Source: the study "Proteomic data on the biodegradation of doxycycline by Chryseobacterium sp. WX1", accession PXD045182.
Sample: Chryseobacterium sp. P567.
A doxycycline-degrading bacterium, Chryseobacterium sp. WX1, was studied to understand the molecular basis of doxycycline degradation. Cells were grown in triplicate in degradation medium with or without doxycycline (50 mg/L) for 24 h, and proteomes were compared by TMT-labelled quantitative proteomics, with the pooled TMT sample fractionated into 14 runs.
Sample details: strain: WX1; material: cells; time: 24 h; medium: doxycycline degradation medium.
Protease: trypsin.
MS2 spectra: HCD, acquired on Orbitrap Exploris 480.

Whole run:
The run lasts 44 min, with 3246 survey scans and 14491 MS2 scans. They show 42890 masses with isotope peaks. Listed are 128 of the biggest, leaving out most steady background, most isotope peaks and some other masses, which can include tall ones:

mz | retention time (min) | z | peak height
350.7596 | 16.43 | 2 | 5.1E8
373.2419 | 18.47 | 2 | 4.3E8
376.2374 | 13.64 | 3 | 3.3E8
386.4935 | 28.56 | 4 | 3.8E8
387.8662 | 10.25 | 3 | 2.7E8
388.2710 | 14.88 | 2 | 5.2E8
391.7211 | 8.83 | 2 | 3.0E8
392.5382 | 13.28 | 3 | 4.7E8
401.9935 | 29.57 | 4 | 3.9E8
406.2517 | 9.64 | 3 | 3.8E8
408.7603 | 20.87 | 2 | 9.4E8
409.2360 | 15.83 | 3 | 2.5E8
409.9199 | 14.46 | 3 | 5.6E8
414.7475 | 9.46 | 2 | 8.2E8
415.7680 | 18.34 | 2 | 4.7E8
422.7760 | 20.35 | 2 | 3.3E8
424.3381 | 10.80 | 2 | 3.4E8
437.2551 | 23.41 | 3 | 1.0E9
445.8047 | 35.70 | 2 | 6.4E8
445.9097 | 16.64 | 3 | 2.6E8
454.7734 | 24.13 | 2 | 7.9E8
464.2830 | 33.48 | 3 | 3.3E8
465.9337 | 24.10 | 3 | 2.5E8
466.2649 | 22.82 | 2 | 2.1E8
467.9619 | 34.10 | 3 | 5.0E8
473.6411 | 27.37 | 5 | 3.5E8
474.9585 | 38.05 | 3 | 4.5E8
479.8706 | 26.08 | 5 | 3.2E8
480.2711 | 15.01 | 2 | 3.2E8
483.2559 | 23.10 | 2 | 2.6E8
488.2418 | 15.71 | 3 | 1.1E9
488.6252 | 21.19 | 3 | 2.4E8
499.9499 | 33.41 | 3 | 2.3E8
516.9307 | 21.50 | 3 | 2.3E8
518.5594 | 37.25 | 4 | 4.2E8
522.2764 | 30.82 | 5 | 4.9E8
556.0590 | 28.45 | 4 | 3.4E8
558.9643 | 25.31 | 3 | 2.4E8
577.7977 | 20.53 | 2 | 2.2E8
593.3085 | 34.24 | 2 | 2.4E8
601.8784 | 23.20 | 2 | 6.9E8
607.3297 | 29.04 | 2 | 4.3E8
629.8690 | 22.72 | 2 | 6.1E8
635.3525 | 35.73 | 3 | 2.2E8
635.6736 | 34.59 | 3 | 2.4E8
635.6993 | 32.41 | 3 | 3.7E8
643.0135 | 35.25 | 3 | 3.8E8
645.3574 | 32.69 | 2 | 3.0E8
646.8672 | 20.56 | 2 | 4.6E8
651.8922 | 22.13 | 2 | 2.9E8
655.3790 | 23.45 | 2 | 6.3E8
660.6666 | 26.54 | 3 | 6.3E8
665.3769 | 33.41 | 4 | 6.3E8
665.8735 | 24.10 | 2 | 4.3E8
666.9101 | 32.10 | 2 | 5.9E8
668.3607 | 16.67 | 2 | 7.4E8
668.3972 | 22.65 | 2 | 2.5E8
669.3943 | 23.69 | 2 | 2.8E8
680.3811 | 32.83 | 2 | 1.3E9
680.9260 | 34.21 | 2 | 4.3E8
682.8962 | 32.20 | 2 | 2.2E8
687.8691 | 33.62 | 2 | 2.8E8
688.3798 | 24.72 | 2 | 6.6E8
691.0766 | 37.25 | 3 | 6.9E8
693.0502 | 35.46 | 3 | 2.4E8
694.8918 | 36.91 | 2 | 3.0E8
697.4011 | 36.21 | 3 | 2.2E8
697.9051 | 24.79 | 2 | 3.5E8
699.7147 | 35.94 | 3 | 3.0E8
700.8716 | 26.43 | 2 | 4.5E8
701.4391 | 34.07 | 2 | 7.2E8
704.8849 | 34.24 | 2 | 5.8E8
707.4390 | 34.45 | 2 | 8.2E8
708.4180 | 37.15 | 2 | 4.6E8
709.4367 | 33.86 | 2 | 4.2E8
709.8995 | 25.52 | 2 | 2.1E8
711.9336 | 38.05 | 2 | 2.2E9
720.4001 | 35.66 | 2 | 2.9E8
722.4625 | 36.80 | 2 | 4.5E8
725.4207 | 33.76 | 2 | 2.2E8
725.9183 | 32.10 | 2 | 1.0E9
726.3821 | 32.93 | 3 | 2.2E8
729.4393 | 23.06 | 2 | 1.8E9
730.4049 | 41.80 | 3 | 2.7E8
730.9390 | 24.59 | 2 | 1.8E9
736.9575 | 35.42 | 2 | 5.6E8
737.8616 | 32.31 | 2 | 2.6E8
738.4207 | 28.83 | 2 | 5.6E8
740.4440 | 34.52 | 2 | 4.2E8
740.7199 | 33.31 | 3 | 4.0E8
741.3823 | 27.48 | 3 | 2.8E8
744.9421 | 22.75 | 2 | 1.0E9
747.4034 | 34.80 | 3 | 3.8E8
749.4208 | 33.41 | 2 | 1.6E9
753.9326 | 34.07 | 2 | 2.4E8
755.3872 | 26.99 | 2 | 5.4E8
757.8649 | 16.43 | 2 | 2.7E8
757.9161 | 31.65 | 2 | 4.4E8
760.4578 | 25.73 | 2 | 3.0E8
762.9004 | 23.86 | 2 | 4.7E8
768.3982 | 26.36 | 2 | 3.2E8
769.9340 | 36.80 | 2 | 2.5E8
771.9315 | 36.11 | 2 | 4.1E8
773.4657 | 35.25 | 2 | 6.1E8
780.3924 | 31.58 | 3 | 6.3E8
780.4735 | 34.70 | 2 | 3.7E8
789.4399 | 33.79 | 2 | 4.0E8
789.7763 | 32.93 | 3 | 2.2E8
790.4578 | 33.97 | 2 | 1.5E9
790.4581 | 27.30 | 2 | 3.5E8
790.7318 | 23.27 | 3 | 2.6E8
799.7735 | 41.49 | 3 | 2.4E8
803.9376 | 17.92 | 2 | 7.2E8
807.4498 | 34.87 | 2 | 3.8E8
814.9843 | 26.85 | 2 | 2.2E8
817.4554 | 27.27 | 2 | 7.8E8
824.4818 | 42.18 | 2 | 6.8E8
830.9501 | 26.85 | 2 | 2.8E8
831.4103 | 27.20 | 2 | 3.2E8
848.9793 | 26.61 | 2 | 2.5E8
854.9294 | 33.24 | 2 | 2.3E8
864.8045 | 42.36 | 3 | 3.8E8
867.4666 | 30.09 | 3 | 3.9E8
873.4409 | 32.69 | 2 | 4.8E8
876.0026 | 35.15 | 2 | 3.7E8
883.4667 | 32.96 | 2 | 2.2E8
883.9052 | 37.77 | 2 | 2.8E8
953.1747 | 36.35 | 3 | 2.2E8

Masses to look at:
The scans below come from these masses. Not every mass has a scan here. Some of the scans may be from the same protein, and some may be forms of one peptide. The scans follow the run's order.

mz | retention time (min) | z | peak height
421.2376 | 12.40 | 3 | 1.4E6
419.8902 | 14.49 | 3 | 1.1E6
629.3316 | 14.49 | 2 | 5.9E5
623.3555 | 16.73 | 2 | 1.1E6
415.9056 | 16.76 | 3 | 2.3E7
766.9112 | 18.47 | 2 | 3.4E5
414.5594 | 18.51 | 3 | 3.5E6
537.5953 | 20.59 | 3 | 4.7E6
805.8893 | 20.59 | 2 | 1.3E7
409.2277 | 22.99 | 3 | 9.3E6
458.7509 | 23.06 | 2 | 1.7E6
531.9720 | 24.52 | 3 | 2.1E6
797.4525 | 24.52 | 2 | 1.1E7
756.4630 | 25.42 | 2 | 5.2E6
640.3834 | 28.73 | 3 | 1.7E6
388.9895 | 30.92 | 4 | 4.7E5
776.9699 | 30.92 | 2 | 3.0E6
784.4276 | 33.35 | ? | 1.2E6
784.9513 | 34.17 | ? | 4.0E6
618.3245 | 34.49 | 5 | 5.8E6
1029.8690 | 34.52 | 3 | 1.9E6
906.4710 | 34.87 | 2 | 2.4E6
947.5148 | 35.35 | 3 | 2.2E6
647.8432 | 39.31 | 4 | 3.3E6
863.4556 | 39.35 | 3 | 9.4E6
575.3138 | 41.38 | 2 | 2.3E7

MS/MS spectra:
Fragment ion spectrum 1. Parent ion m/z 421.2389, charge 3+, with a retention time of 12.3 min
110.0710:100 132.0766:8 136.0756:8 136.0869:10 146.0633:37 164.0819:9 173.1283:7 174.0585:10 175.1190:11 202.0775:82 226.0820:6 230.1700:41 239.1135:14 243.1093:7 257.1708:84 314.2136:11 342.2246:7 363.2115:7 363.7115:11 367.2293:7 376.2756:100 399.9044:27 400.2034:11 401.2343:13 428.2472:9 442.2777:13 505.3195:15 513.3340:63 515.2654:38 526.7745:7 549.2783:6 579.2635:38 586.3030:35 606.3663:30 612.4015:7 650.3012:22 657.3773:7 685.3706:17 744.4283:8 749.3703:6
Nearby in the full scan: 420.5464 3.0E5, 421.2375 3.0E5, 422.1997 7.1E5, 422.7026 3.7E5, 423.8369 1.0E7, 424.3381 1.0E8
Proposed peptide: [TMT6plex]-SM[Oxidation]DAVHK[TMT6plex] - 0.85
Source protein: tRNA modification GTPase MnmE (mnmE, A0A411DKM1, Chryseobacterium indologenes)
Matched peaks: Imm-H = 110.0710 | intact tag = 230.1700 | y2(2+) = 257.1708 | y4(2+) = 342.2246 | y1 = 376.2756 | precursor-64(3+) = 399.9044 | y2 = 513.3340 | b3-64 = 515.2654 | b3 = 579.2635 | b4-64 = 586.3030 | y3 = 612.4015 | b4 = 650.3012 | b5-64 = 685.3706 | b5 = 749.3703

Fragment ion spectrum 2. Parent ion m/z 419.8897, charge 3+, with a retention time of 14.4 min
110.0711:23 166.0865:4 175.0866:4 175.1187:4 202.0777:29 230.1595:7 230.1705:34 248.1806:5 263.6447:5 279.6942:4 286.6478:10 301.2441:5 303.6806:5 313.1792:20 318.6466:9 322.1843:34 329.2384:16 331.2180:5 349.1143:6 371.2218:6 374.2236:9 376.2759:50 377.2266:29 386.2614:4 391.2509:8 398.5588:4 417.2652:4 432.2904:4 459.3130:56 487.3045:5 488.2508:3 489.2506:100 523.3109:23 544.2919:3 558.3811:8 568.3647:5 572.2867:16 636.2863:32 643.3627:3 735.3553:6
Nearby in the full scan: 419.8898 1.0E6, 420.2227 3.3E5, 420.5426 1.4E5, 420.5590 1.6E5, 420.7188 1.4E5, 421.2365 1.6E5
Proposed peptide: [TMT6plex]-SGDM[Oxidation]VM[Oxidation]K[TMT6plex] - 0.99
Source protein: YceI family protein (EU348_16200, A0A411DQK2, Chryseobacterium indologenes)
Matched peaks: intact tag = 230.1705 | b2 = 374.2236 | y1 = 376.2759 | precursor-64(3+) = 398.5588 | y2-64 = 459.3130 | b3 = 489.2506 | y2 = 523.3109 | y3-64 = 558.3811 | b4-64 = 572.2867 | b4 = 636.2863 | b5 = 735.3553

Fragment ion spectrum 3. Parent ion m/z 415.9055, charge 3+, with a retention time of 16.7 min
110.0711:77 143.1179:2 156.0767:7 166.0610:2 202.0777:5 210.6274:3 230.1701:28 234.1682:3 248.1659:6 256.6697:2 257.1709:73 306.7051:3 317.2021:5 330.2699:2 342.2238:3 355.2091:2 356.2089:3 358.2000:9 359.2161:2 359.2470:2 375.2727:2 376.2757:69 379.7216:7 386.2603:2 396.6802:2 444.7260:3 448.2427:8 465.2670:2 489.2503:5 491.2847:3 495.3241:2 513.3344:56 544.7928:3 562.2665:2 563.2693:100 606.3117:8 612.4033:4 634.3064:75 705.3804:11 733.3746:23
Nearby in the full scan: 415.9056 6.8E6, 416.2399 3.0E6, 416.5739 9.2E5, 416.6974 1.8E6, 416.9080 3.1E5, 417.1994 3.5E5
Against scan 1, the neutral mass is about 16.00 Da lighter. The peaks in common include scan 1's y1, y2, y2(2+), y3 and y4(2+). Moved by the same mass: that scan's b3 to 563.2693, b4 to 634.3064, b5 to 733.3746.
Proposed peptide: [TMT6plex]-SMDAVHK[TMT6plex] - 0.99
Source protein: tRNA modification GTPase MnmE (mnmE, A0A411DKM1, Chryseobacterium indologenes)
Matched peaks: Imm-H = 110.0711 | intact tag = 230.1701 | y2(2+) = 257.1709 | y3(2+) = 306.7051 | b1 = 317.2021 | y4(2+) = 342.2238 | y1-17 = 359.2470 | y1 = 376.2757 | b2 = 448.2427 | y2-18 = 495.3241 | y2 = 513.3344 | b3 = 563.2693 | a4 = 606.3117 | y3 = 612.4033 | b4 = 634.3064 | a5 = 705.3804 | b5 = 733.3746

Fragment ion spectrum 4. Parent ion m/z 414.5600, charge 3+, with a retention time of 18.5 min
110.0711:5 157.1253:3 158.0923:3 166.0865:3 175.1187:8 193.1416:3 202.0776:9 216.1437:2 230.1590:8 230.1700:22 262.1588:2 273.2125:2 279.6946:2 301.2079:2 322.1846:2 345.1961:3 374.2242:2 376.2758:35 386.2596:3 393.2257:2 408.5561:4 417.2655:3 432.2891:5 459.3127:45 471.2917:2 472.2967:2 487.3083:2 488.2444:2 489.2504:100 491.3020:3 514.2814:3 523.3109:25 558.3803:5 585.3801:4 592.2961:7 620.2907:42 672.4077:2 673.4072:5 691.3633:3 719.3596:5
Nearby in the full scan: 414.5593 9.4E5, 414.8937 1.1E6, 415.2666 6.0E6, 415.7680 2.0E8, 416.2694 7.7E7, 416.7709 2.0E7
Relative to scan 2, this peptide measures about 15.99 Da lighter. Shared peaks include scan 2's b2, b3, y1 and y2. Shifted by that mass: that scan's b4 to 620.2907, b5 to 719.3596.
Proposed peptide: [TMT6plex]-SGDMVM[Oxidation]K[TMT6plex] - 0.95
Source protein: YceI family protein (EU348_16200, A0A411DQK2, Chryseobacterium indologenes)
Matched peaks: y2-64(2+) = 230.1590 | intact tag = 230.1700 | y2(2+) = 262.1588 | b2 = 374.2242 | y1 = 376.2758 | precursor-64(3+) = 393.2257 | precursor-18(3+) = 408.5561 | y2-64 = 459.3127 | b3 = 489.2504 | y2 = 523.3109 | y3-64 = 558.3803 | a4 = 592.2961 | b4 = 620.2907 | a5 = 691.3633 | b5 = 719.3596

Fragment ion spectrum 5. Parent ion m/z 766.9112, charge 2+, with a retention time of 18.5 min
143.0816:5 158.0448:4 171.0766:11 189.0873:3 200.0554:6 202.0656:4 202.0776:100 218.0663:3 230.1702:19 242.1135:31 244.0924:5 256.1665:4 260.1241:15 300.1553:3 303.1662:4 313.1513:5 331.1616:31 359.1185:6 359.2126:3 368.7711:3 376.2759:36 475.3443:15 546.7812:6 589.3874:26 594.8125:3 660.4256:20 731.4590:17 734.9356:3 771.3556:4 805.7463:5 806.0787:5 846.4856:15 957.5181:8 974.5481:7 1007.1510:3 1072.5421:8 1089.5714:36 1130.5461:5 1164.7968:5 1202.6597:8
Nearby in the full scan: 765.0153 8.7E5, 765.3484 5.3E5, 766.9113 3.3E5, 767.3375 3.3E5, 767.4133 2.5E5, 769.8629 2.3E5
Proposed peptide: STAAIDQDAANVK[TMT6plex] - 0.99
Source protein: S9 family peptidase (EU348_13910, A0A411DPE0, Chryseobacterium indologenes)
Matched peaks: internal AA = 143.0816 | b2-18 = 171.0766 | b2 = 189.0873 | intact tag = 230.1702 | b3-18 = 242.1135 | internal DQ = 244.0924 | internal AAI = 256.1665 | b3 = 260.1241 | internal AID = 300.1553 | a4 = 303.1662 | b4-18 = 313.1513 | b4 = 331.1616 | internal DQD = 359.1185 | y1 = 376.2759 | y2 = 475.3443 | y3 = 589.3874 | y4 = 660.4256 | y5 = 731.4590 | y6 = 846.4856 | y7-17 = 957.5181 | y7 = 974.5481 | y8-17 = 1072.5421 | y8 = 1089.5714 | y9 = 1202.6597

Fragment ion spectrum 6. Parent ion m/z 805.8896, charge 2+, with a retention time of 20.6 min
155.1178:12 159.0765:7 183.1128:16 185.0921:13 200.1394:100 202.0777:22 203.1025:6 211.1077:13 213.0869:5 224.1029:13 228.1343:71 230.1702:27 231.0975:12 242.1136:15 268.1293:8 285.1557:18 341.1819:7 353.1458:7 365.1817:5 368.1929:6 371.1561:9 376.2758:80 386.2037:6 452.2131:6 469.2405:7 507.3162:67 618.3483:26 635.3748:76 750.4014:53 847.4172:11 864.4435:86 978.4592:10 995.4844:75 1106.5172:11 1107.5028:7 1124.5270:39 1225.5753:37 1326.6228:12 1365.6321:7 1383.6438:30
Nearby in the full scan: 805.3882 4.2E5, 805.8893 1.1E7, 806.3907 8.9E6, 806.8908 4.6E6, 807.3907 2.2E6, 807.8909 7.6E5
Proposed peptide: NLGTTEMNDQMK[TMT6plex] - 0.99
Source protein: S9 family peptidase (EU348_13910, A0A411DPE0, Chryseobacterium indologenes)
Matched peaks: internal GT = 159.0765 | internal TT-18 = 185.0921 | a2 = 200.1394 | internal TT = 203.1025 | b2-17 = 211.1077 | internal TE-18 = 213.0869 | b2 = 228.1343 | intact tag = 230.1702 | internal TE = 231.0975 | b3-17 = 268.1293 | b3 = 285.1557 | b4-18 = 368.1929 | y1 = 376.2758 | b4 = 386.2037 | b5-18 = 469.2405 | y2 = 507.3162 | y3-17 = 618.3483 | y3 = 635.3748 | y4 = 750.4014 | y5-17 = 847.4172 | y5 = 864.4435 | y6-17 = 978.4592 | y6 = 995.4844 | y7-18 = 1106.5172 | y7-17 = 1107.5028 | y7 = 1124.5270 | y8 = 1225.5753 | y9 = 1326.6228 | y10-18 = 1365.6321 | y10 = 1383.6438

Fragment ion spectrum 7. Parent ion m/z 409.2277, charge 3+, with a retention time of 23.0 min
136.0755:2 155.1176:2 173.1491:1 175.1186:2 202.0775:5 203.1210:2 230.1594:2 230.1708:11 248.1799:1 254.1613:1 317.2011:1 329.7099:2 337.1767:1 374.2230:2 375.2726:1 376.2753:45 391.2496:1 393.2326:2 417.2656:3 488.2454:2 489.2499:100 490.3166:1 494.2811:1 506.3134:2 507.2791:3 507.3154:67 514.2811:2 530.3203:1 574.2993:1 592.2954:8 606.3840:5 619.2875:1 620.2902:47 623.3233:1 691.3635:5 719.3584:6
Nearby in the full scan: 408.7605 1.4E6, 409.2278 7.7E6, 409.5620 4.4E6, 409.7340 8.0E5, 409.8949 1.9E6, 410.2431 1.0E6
Against scan 4, the neutral mass is about 16.00 Da lighter. The peaks in common include scan 4's b2, b3, b4, b5 and y1. Moved by the same mass, divided by the ion's charge: that scan's y2 to 507.3154, y2(2+) to 254.1613.
Proposed peptide: [TMT6plex]-SGDMVMK[TMT6plex] - 0.98
Source protein: YceI family protein (EU348_16200, A0A411DQK2, Chryseobacterium indologenes)
Matched peaks: intact tag = 230.1708 | y2(2+) = 254.1613 | b1 = 317.2011 | b2 = 374.2230 | y1 = 376.2753 | b3 = 489.2499 | y2 = 507.3154 | a4 = 592.2954 | y3 = 606.3840 | b4 = 620.2902 | a5 = 691.3635 | b5 = 719.3584

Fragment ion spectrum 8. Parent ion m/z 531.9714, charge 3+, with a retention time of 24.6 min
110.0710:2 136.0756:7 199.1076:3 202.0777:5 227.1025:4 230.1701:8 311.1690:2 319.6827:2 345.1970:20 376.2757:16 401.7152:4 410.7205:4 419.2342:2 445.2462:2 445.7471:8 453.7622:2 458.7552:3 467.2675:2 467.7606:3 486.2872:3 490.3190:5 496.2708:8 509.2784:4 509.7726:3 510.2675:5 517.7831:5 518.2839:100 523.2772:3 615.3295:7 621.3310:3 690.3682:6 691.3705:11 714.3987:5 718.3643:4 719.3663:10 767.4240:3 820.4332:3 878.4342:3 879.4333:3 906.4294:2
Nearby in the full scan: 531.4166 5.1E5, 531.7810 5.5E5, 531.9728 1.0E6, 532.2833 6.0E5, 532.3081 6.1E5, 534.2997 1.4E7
Proposed peptide: [TMT6plex]-QQEVLGGYNK[TMT6plex] - 0.99
Source protein: Proline-specific endopeptidase (AOB46_03455, A0A0N0ZY24, Chryseobacterium indologenes)
Matched peaks: Imm-Y = 136.0756 | intact tag = 230.1701 | y1 = 376.2757 | b2 = 486.2872 | y2 = 490.3190 | b3 = 615.3295 | b4 = 714.3987 | y5 = 767.4240

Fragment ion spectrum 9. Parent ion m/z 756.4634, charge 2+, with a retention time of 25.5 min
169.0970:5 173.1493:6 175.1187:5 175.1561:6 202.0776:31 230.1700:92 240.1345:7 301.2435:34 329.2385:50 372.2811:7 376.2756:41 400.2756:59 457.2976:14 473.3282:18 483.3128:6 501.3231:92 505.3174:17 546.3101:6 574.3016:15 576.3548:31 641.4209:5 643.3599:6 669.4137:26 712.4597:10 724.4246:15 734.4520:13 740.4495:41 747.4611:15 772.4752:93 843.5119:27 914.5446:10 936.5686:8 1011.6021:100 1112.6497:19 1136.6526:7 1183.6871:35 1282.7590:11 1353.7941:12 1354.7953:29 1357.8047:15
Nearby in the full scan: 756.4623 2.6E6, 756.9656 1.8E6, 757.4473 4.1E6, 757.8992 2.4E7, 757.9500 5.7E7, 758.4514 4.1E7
Proposed peptide: [TMT6plex]-VATPAAVPAEK[TMT6plex] - 0.80 or [TMT6plex]-VATPAAPVAEK[TMT6plex] - 0.20
The order of two neighbouring residues is in doubt.
Source protein: Biotin carboxyl carrier protein of acetyl-CoA carboxylase (accB, A0A5R9PQ07, Chryseobacterium indologenes), if the peptide is right
Matched peaks, taking the likeliest candidate: internal PA = 169.0970 | intact tag = 230.1700 | internal PAA = 240.1345 | a1 = 301.2435 | b1 = 329.2385 | a2 = 372.2811 | y1 = 376.2756 | b2 = 400.2756 | a3 = 473.3282 | b3-18 = 483.3128 | b3 = 501.3231 | y2 = 505.3174 | y3 = 576.3548 | a5 = 641.4209 | b5 = 669.4137 | a6 = 712.4597 | b6 = 740.4495 | precursor-18(2+) = 747.4611 | y5 = 772.4752 | y6 = 843.5119 | y7 = 914.5446 | b8 = 936.5686 | y8 = 1011.6021 | y9 = 1112.6497 | b10 = 1136.6526 | y10 = 1183.6871

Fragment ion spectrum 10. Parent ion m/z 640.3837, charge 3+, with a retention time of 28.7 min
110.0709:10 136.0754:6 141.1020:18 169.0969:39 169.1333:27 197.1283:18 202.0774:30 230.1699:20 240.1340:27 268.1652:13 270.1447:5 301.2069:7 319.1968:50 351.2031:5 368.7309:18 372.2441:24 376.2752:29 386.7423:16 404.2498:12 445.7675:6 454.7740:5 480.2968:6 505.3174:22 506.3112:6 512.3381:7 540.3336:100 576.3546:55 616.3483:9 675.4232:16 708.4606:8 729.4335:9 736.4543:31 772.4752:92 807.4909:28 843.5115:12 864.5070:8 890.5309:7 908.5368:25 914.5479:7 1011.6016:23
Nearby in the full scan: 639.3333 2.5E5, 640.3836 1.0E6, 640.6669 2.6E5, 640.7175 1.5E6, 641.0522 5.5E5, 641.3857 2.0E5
Proposed peptide: [TMT6plex]-AAPAPVATPAAPVAEK[TMT6plex] - 0.60 or [TMT6plex]-AAPAPVATPAAVPAEK[TMT6plex] - 0.15
The order of two neighbouring residues is in doubt.
Matched peaks, taking the likeliest candidate: internal AP-28 = 141.1020 | internal AP = 169.0969 | internal PV-28 = 169.1333 | internal PV = 197.1283 | intact tag = 230.1699 | internal APA = 240.1340 | internal APV = 268.1652 | internal ATP = 270.1447 | b1 = 301.2069 | b2 = 372.2441 | y1 = 376.2752 | y5(2+) = 386.7423 | y2 = 505.3174 | a4 = 512.3381 | b4 = 540.3336 | y3 = 576.3546 | y4 = 675.4232 | a6 = 708.4606 | b6 = 736.4543 | y5 = 772.4752 | b7 = 807.4909 | y6 = 843.5115 | b8-18 = 890.5309 | b8 = 908.5368 | y7 = 914.5479 | y8 = 1011.6016

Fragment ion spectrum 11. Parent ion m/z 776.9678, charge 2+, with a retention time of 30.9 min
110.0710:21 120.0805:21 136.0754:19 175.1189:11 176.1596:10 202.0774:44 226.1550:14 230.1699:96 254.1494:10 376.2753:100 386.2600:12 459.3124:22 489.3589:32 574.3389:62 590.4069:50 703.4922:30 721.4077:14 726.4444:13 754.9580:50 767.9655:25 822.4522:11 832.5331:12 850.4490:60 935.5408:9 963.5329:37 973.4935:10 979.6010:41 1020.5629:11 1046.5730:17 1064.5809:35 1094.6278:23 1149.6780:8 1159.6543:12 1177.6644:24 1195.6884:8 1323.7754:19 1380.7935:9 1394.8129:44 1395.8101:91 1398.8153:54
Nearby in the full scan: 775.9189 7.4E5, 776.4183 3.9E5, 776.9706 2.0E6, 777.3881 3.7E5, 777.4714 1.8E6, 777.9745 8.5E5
Proposed peptide: TK[TMT6plex]DFEITIK[TMT6plex] - 0.99
Source protein: Biotin carboxyl carrier protein of acetyl-CoA carboxylase (accB, A0A5R9PQ07, Chryseobacterium indologenes)
Matched peaks: Imm-F = 120.0805 | intact tag = 230.1699 | y1 = 376.2753 | b2 = 459.3124 | y2 = 489.3589 | b3 = 574.3389 | y3 = 590.4069 | y4 = 703.4922 | b4 = 721.4077 | y8(2+) = 726.4444 | precursor-18(2+) = 767.9655 | a5 = 822.4522 | y5 = 832.5331 | b5 = 850.4490 | a6 = 935.5408 | b6 = 963.5329 | y6 = 979.6010 | b7-18 = 1046.5730 | b7 = 1064.5809 | y7 = 1094.6278 | b8-18 = 1159.6543 | b8 = 1177.6644

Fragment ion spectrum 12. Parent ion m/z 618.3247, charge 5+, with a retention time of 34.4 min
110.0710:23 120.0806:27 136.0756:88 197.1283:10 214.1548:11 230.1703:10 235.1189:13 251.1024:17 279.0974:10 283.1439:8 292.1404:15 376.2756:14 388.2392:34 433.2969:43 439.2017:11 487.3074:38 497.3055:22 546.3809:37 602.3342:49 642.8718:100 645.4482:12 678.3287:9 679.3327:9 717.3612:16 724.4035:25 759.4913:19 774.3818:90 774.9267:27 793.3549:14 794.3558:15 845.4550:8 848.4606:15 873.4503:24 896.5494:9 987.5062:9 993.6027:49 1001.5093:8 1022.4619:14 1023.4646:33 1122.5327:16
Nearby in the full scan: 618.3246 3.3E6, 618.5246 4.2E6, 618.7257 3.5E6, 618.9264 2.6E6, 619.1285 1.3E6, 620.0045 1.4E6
Proposed peptide: [TMT6plex]-SAVDN[Deamidated]GVQLDYFTYPGHPHNVIGK[TMT6plex] - 0.99
Source protein: S9 family peptidase (EU348_13910, A0A411DPE0, Chryseobacterium indologenes)
Matched peaks: Imm-H = 110.0710 | Imm-F = 120.0806 | Imm-Y = 136.0756 | intact tag = 230.1703 | internal HP = 235.1189 | internal DY-28 = 251.1024 | internal DY = 279.0974 | internal PGH = 292.1404 | y1 = 376.2756 | b2 = 388.2392 | y2 = 433.2969 | b3 = 487.3074 | y7(2+) = 497.3055 | y3 = 546.3809 | b4 = 602.3342 | y10(2+) = 642.8718 | y4 = 645.4482 | b5 = 717.3612 | y11(2+) = 724.4035 | y5 = 759.4913 | b6 = 774.3818 | y12(2+) = 774.9267 | a7 = 845.4550 | y13(2+) = 848.4606 | b7 = 873.4503 | y6 = 896.5494 | y15(2+) = 987.5062 | y7 = 993.6027 | b8 = 1001.5093

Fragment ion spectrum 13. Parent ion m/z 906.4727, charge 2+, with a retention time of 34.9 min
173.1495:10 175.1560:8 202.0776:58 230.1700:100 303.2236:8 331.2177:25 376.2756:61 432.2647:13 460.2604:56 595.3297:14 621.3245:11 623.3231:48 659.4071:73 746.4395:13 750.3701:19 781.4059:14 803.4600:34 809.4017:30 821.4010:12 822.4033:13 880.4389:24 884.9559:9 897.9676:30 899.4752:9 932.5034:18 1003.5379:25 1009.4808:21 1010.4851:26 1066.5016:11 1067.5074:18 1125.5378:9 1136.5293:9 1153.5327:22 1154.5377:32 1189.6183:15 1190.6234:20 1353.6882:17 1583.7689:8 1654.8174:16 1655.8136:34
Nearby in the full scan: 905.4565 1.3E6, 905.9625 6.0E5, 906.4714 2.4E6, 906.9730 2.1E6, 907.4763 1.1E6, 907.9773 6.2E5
Proposed peptide: [TMT6plex]-TEYWAEGSPWK[TMT6plex] - 0.99
Source protein: DoxX family protein (EU348_16055, A0A411DQI3, Chryseobacterium indologenes)
Matched peaks: intact tag = 230.1700 | a1 = 303.2236 | b1 = 331.2177 | y1 = 376.2756 | a2 = 432.2647 | b2 = 460.2604 | a3 = 595.3297 | b3 = 623.3231 | y3 = 659.4071 | y4 = 746.4395 | a4 = 781.4059 | y5 = 803.4600 | b4 = 809.4017 | b5 = 880.4389 | y6 = 932.5034 | y7 = 1003.5379 | b6 = 1009.4808 | b6 M+1 = 1010.4851 | b7 = 1066.5016 | a8 = 1125.5378 | b8 = 1153.5327 | y8 = 1189.6183 | y8 M+1 = 1190.6234

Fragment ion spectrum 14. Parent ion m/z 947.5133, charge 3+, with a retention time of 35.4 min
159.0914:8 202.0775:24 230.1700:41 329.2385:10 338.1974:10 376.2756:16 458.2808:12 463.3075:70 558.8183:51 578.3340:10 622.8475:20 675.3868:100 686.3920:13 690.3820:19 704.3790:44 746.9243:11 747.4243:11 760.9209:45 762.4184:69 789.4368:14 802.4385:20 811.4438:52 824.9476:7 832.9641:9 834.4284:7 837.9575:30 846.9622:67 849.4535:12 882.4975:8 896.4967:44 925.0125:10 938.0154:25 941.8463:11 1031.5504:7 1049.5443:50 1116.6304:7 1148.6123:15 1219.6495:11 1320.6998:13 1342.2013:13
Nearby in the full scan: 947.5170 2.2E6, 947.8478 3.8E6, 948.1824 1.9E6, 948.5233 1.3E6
Proposed peptide: [TMT6plex]-VEGEK[TMT6plex]DQYLTAVTWSPDSK[TMT6plex] - 0.99
Source protein: S9 family peptidase (EU348_13910, A0A411DPE0, Chryseobacterium indologenes)
Matched peaks: Imm-W = 159.0914 | intact tag = 230.1700 | b1 = 329.2385 | y4(2+) = 338.1974 | y1 = 376.2756 | b2 = 458.2808 | y2 = 463.3075 | b6(2+) = 558.8183 | y3 = 578.3340 | b7(2+) = 622.8475 | y4 = 675.3868 | b8(2+) = 704.3790 | b9(2+) = 760.9209 | y5 = 762.4184 | b10-18(2+) = 802.4385 | b10(2+) = 811.4438 | b11-18(2+) = 837.9575 | b11(2+) = 846.9622 | b12(2+) = 896.4967 | b13-18(2+) = 938.0154 | precursor-17(3+) = 941.8463 | y7 = 1049.5443 | b6 = 1116.6304 | y8 = 1148.6123 | y9 = 1219.6495 | y10 = 1320.6998

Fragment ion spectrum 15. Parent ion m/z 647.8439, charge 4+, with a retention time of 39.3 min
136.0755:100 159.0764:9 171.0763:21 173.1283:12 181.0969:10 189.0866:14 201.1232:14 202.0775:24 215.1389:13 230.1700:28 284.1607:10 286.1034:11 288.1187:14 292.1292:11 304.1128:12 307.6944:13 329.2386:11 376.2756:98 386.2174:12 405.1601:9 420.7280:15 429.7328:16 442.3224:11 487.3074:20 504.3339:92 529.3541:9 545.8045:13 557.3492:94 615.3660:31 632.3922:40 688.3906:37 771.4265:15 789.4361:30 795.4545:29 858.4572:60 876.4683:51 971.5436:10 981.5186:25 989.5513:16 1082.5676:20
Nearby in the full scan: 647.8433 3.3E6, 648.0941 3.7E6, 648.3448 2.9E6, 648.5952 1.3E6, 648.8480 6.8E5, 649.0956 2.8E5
Proposed peptide: [TMT6plex]-VLDMTTISSTDLTGEYQQK[TMT6plex] - 0.99
Source protein: YceI family protein (EU348_16200, A0A411DQK2, Chryseobacterium indologenes)
Matched peaks: Imm-Y = 136.0755 | internal TG = 159.0764 | internal ST-18 = 171.0763 | internal IS-28 = 173.1283 | internal ST = 189.0866 | internal IS = 201.1232 | internal TI = 215.1389 | intact tag = 230.1700 | internal STD-18 = 286.1034 | internal TGE = 288.1187 | internal YQ = 292.1292 | internal STD = 304.1128 | b1 = 329.2386 | y1 = 376.2756 | b2 = 442.3224 | y2-17 = 487.3074 | y2 = 504.3339 | a3 = 529.3541 | b3 = 557.3492 | y3-17 = 615.3660 | y3 = 632.3922 | b4 = 688.3906 | b5-18 = 771.4265 | b5 = 789.4361 | y4 = 795.4545 | y6 = 981.5186 | y7 = 1082.5676

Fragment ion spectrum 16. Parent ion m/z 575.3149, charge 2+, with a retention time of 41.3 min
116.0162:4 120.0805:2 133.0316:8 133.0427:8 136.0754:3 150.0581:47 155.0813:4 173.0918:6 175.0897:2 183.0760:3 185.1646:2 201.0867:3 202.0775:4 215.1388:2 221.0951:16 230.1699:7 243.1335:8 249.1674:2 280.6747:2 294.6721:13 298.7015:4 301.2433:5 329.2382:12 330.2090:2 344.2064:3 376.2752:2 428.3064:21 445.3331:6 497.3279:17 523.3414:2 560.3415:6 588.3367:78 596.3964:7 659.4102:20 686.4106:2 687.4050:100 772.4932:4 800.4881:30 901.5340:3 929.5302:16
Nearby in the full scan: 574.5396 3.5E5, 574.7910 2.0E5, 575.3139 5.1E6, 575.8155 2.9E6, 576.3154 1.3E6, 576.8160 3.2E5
Proposed peptide: [TMT6plex]-VVC[Carbamidomethyl]VIEAM - 0.99
Source protein: Biotin carboxyl carrier protein of acetyl-CoA carboxylase (accB, A0A5R9PQ07, Chryseobacterium indologenes)
Matched peaks: Imm-C(cam) = 133.0427 | y1 = 150.0581 | internal EA-28 = 173.0918 | internal EA-18 = 183.0760 | internal EA = 201.0867 | internal IE-28 = 215.1388 | y2 = 221.0951 | intact tag = 230.1699 | internal IE = 243.1335 | a1 = 301.2433 | b1 = 329.2382 | b2 = 428.3064 | a3 = 560.3415 | b3 = 588.3367 | a4 = 659.4102 | b4 = 687.4050 | a5 = 772.4932 | b5 = 800.4881 | a6 = 901.5340 | b6 = 929.5302

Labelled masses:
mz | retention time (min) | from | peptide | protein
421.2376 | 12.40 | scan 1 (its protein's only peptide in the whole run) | [TMT6plex]-SM[Oxidation]DAVHK[TMT6plex] | mnmE (rests on one peptide)
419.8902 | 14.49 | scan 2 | [TMT6plex]-SGDM[Oxidation]VM[Oxidation]K[TMT6plex] | YceI family protein (A0A411DQK2)
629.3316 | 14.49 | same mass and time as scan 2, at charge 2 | [TMT6plex]-SGDM[Oxidation]VM[Oxidation]K[TMT6plex] | YceI family protein (A0A411DQK2)
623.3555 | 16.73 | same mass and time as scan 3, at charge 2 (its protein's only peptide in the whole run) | [TMT6plex]-SMDAVHK[TMT6plex] | mnmE (rests on one peptide)
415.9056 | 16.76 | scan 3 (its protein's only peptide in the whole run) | [TMT6plex]-SMDAVHK[TMT6plex] | mnmE (rests on one peptide)
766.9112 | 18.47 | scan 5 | STAAIDQDAANVK[TMT6plex] | S9 family peptidase (A0A411DPE0)
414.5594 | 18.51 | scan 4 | [TMT6plex]-SGDMVM[Oxidation]K[TMT6plex] | YceI family protein (A0A411DQK2)
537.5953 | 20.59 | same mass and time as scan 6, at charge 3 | NLGTTEMNDQMK[TMT6plex] | S9 family peptidase (A0A411DPE0)
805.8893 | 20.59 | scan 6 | NLGTTEMNDQMK[TMT6plex] | S9 family peptidase (A0A411DPE0)
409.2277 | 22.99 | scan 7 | [TMT6plex]-SGDMVMK[TMT6plex] | YceI family protein (A0A411DQK2)
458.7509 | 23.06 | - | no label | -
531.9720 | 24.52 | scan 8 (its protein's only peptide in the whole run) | [TMT6plex]-QQEVLGGYNK[TMT6plex] | Proline-specific endopeptidase (A0A0N0ZY24) (rests on one peptide)
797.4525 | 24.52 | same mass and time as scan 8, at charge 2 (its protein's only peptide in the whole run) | [TMT6plex]-QQEVLGGYNK[TMT6plex] | Proline-specific endopeptidase (A0A0N0ZY24) (rests on one peptide)
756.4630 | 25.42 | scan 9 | [TMT6plex]-VATPAAVPAEK[TMT6plex] (uncertain) | accB, if the peptide is right
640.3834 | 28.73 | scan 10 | [TMT6plex]-AAPAPVATPAAPVAEK[TMT6plex] (uncertain) | -
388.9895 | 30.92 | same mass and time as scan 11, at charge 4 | TK[TMT6plex]DFEITIK[TMT6plex] | accB
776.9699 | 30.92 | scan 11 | TK[TMT6plex]DFEITIK[TMT6plex] | accB
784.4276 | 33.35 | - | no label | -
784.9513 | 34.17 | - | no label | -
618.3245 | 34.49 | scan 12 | [TMT6plex]-SAVDN[Deamidated]GVQLDYFTYPGHPHNVIGK[TMT6plex] | S9 family peptidase (A0A411DPE0)
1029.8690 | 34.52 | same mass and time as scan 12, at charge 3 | [TMT6plex]-SAVDN[Deamidated]GVQLDYFTYPGHPHNVIGK[TMT6plex] | S9 family peptidase (A0A411DPE0)
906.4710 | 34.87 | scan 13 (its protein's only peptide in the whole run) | [TMT6plex]-TEYWAEGSPWK[TMT6plex] | DoxX family protein (A0A411DQI3) (rests on one peptide)
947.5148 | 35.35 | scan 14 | [TMT6plex]-VEGEK[TMT6plex]DQYLTAVTWSPDSK[TMT6plex] | S9 family peptidase (A0A411DPE0)
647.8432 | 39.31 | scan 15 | [TMT6plex]-VLDMTTISSTDLTGEYQQK[TMT6plex] | YceI family protein (A0A411DQK2)
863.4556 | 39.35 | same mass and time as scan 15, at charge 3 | [TMT6plex]-VLDMTTISSTDLTGEYQQK[TMT6plex] | YceI family protein (A0A411DQK2)
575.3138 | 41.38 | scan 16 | [TMT6plex]-VVC[Carbamidomethyl]VIEAM | accB

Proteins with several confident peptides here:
- Scans 2, 4, 7 and 15: 2 peptides of YceI family protein (EU348_16200, A0A411DQK2, Chryseobacterium indologenes). These scans cover residues 50-56 and 66-84 of its 188 residues.
- Scans 5, 6, 12 and 14: 4 peptides of S9 family peptidase (EU348_13910, A0A411DPE0, Chryseobacterium indologenes). These scans cover residues 126-138, 256-274, 548-559 and 670-693 of its 712 residues.
- Scans 11 and 16: 2 peptides of Biotin carboxyl carrier protein of acetyl-CoA carboxylase (accB, A0A5R9PQ07, Chryseobacterium indologenes). These scans cover residues 25-33 and 116-123 of its 160 residues. Scan 9 may belong here too.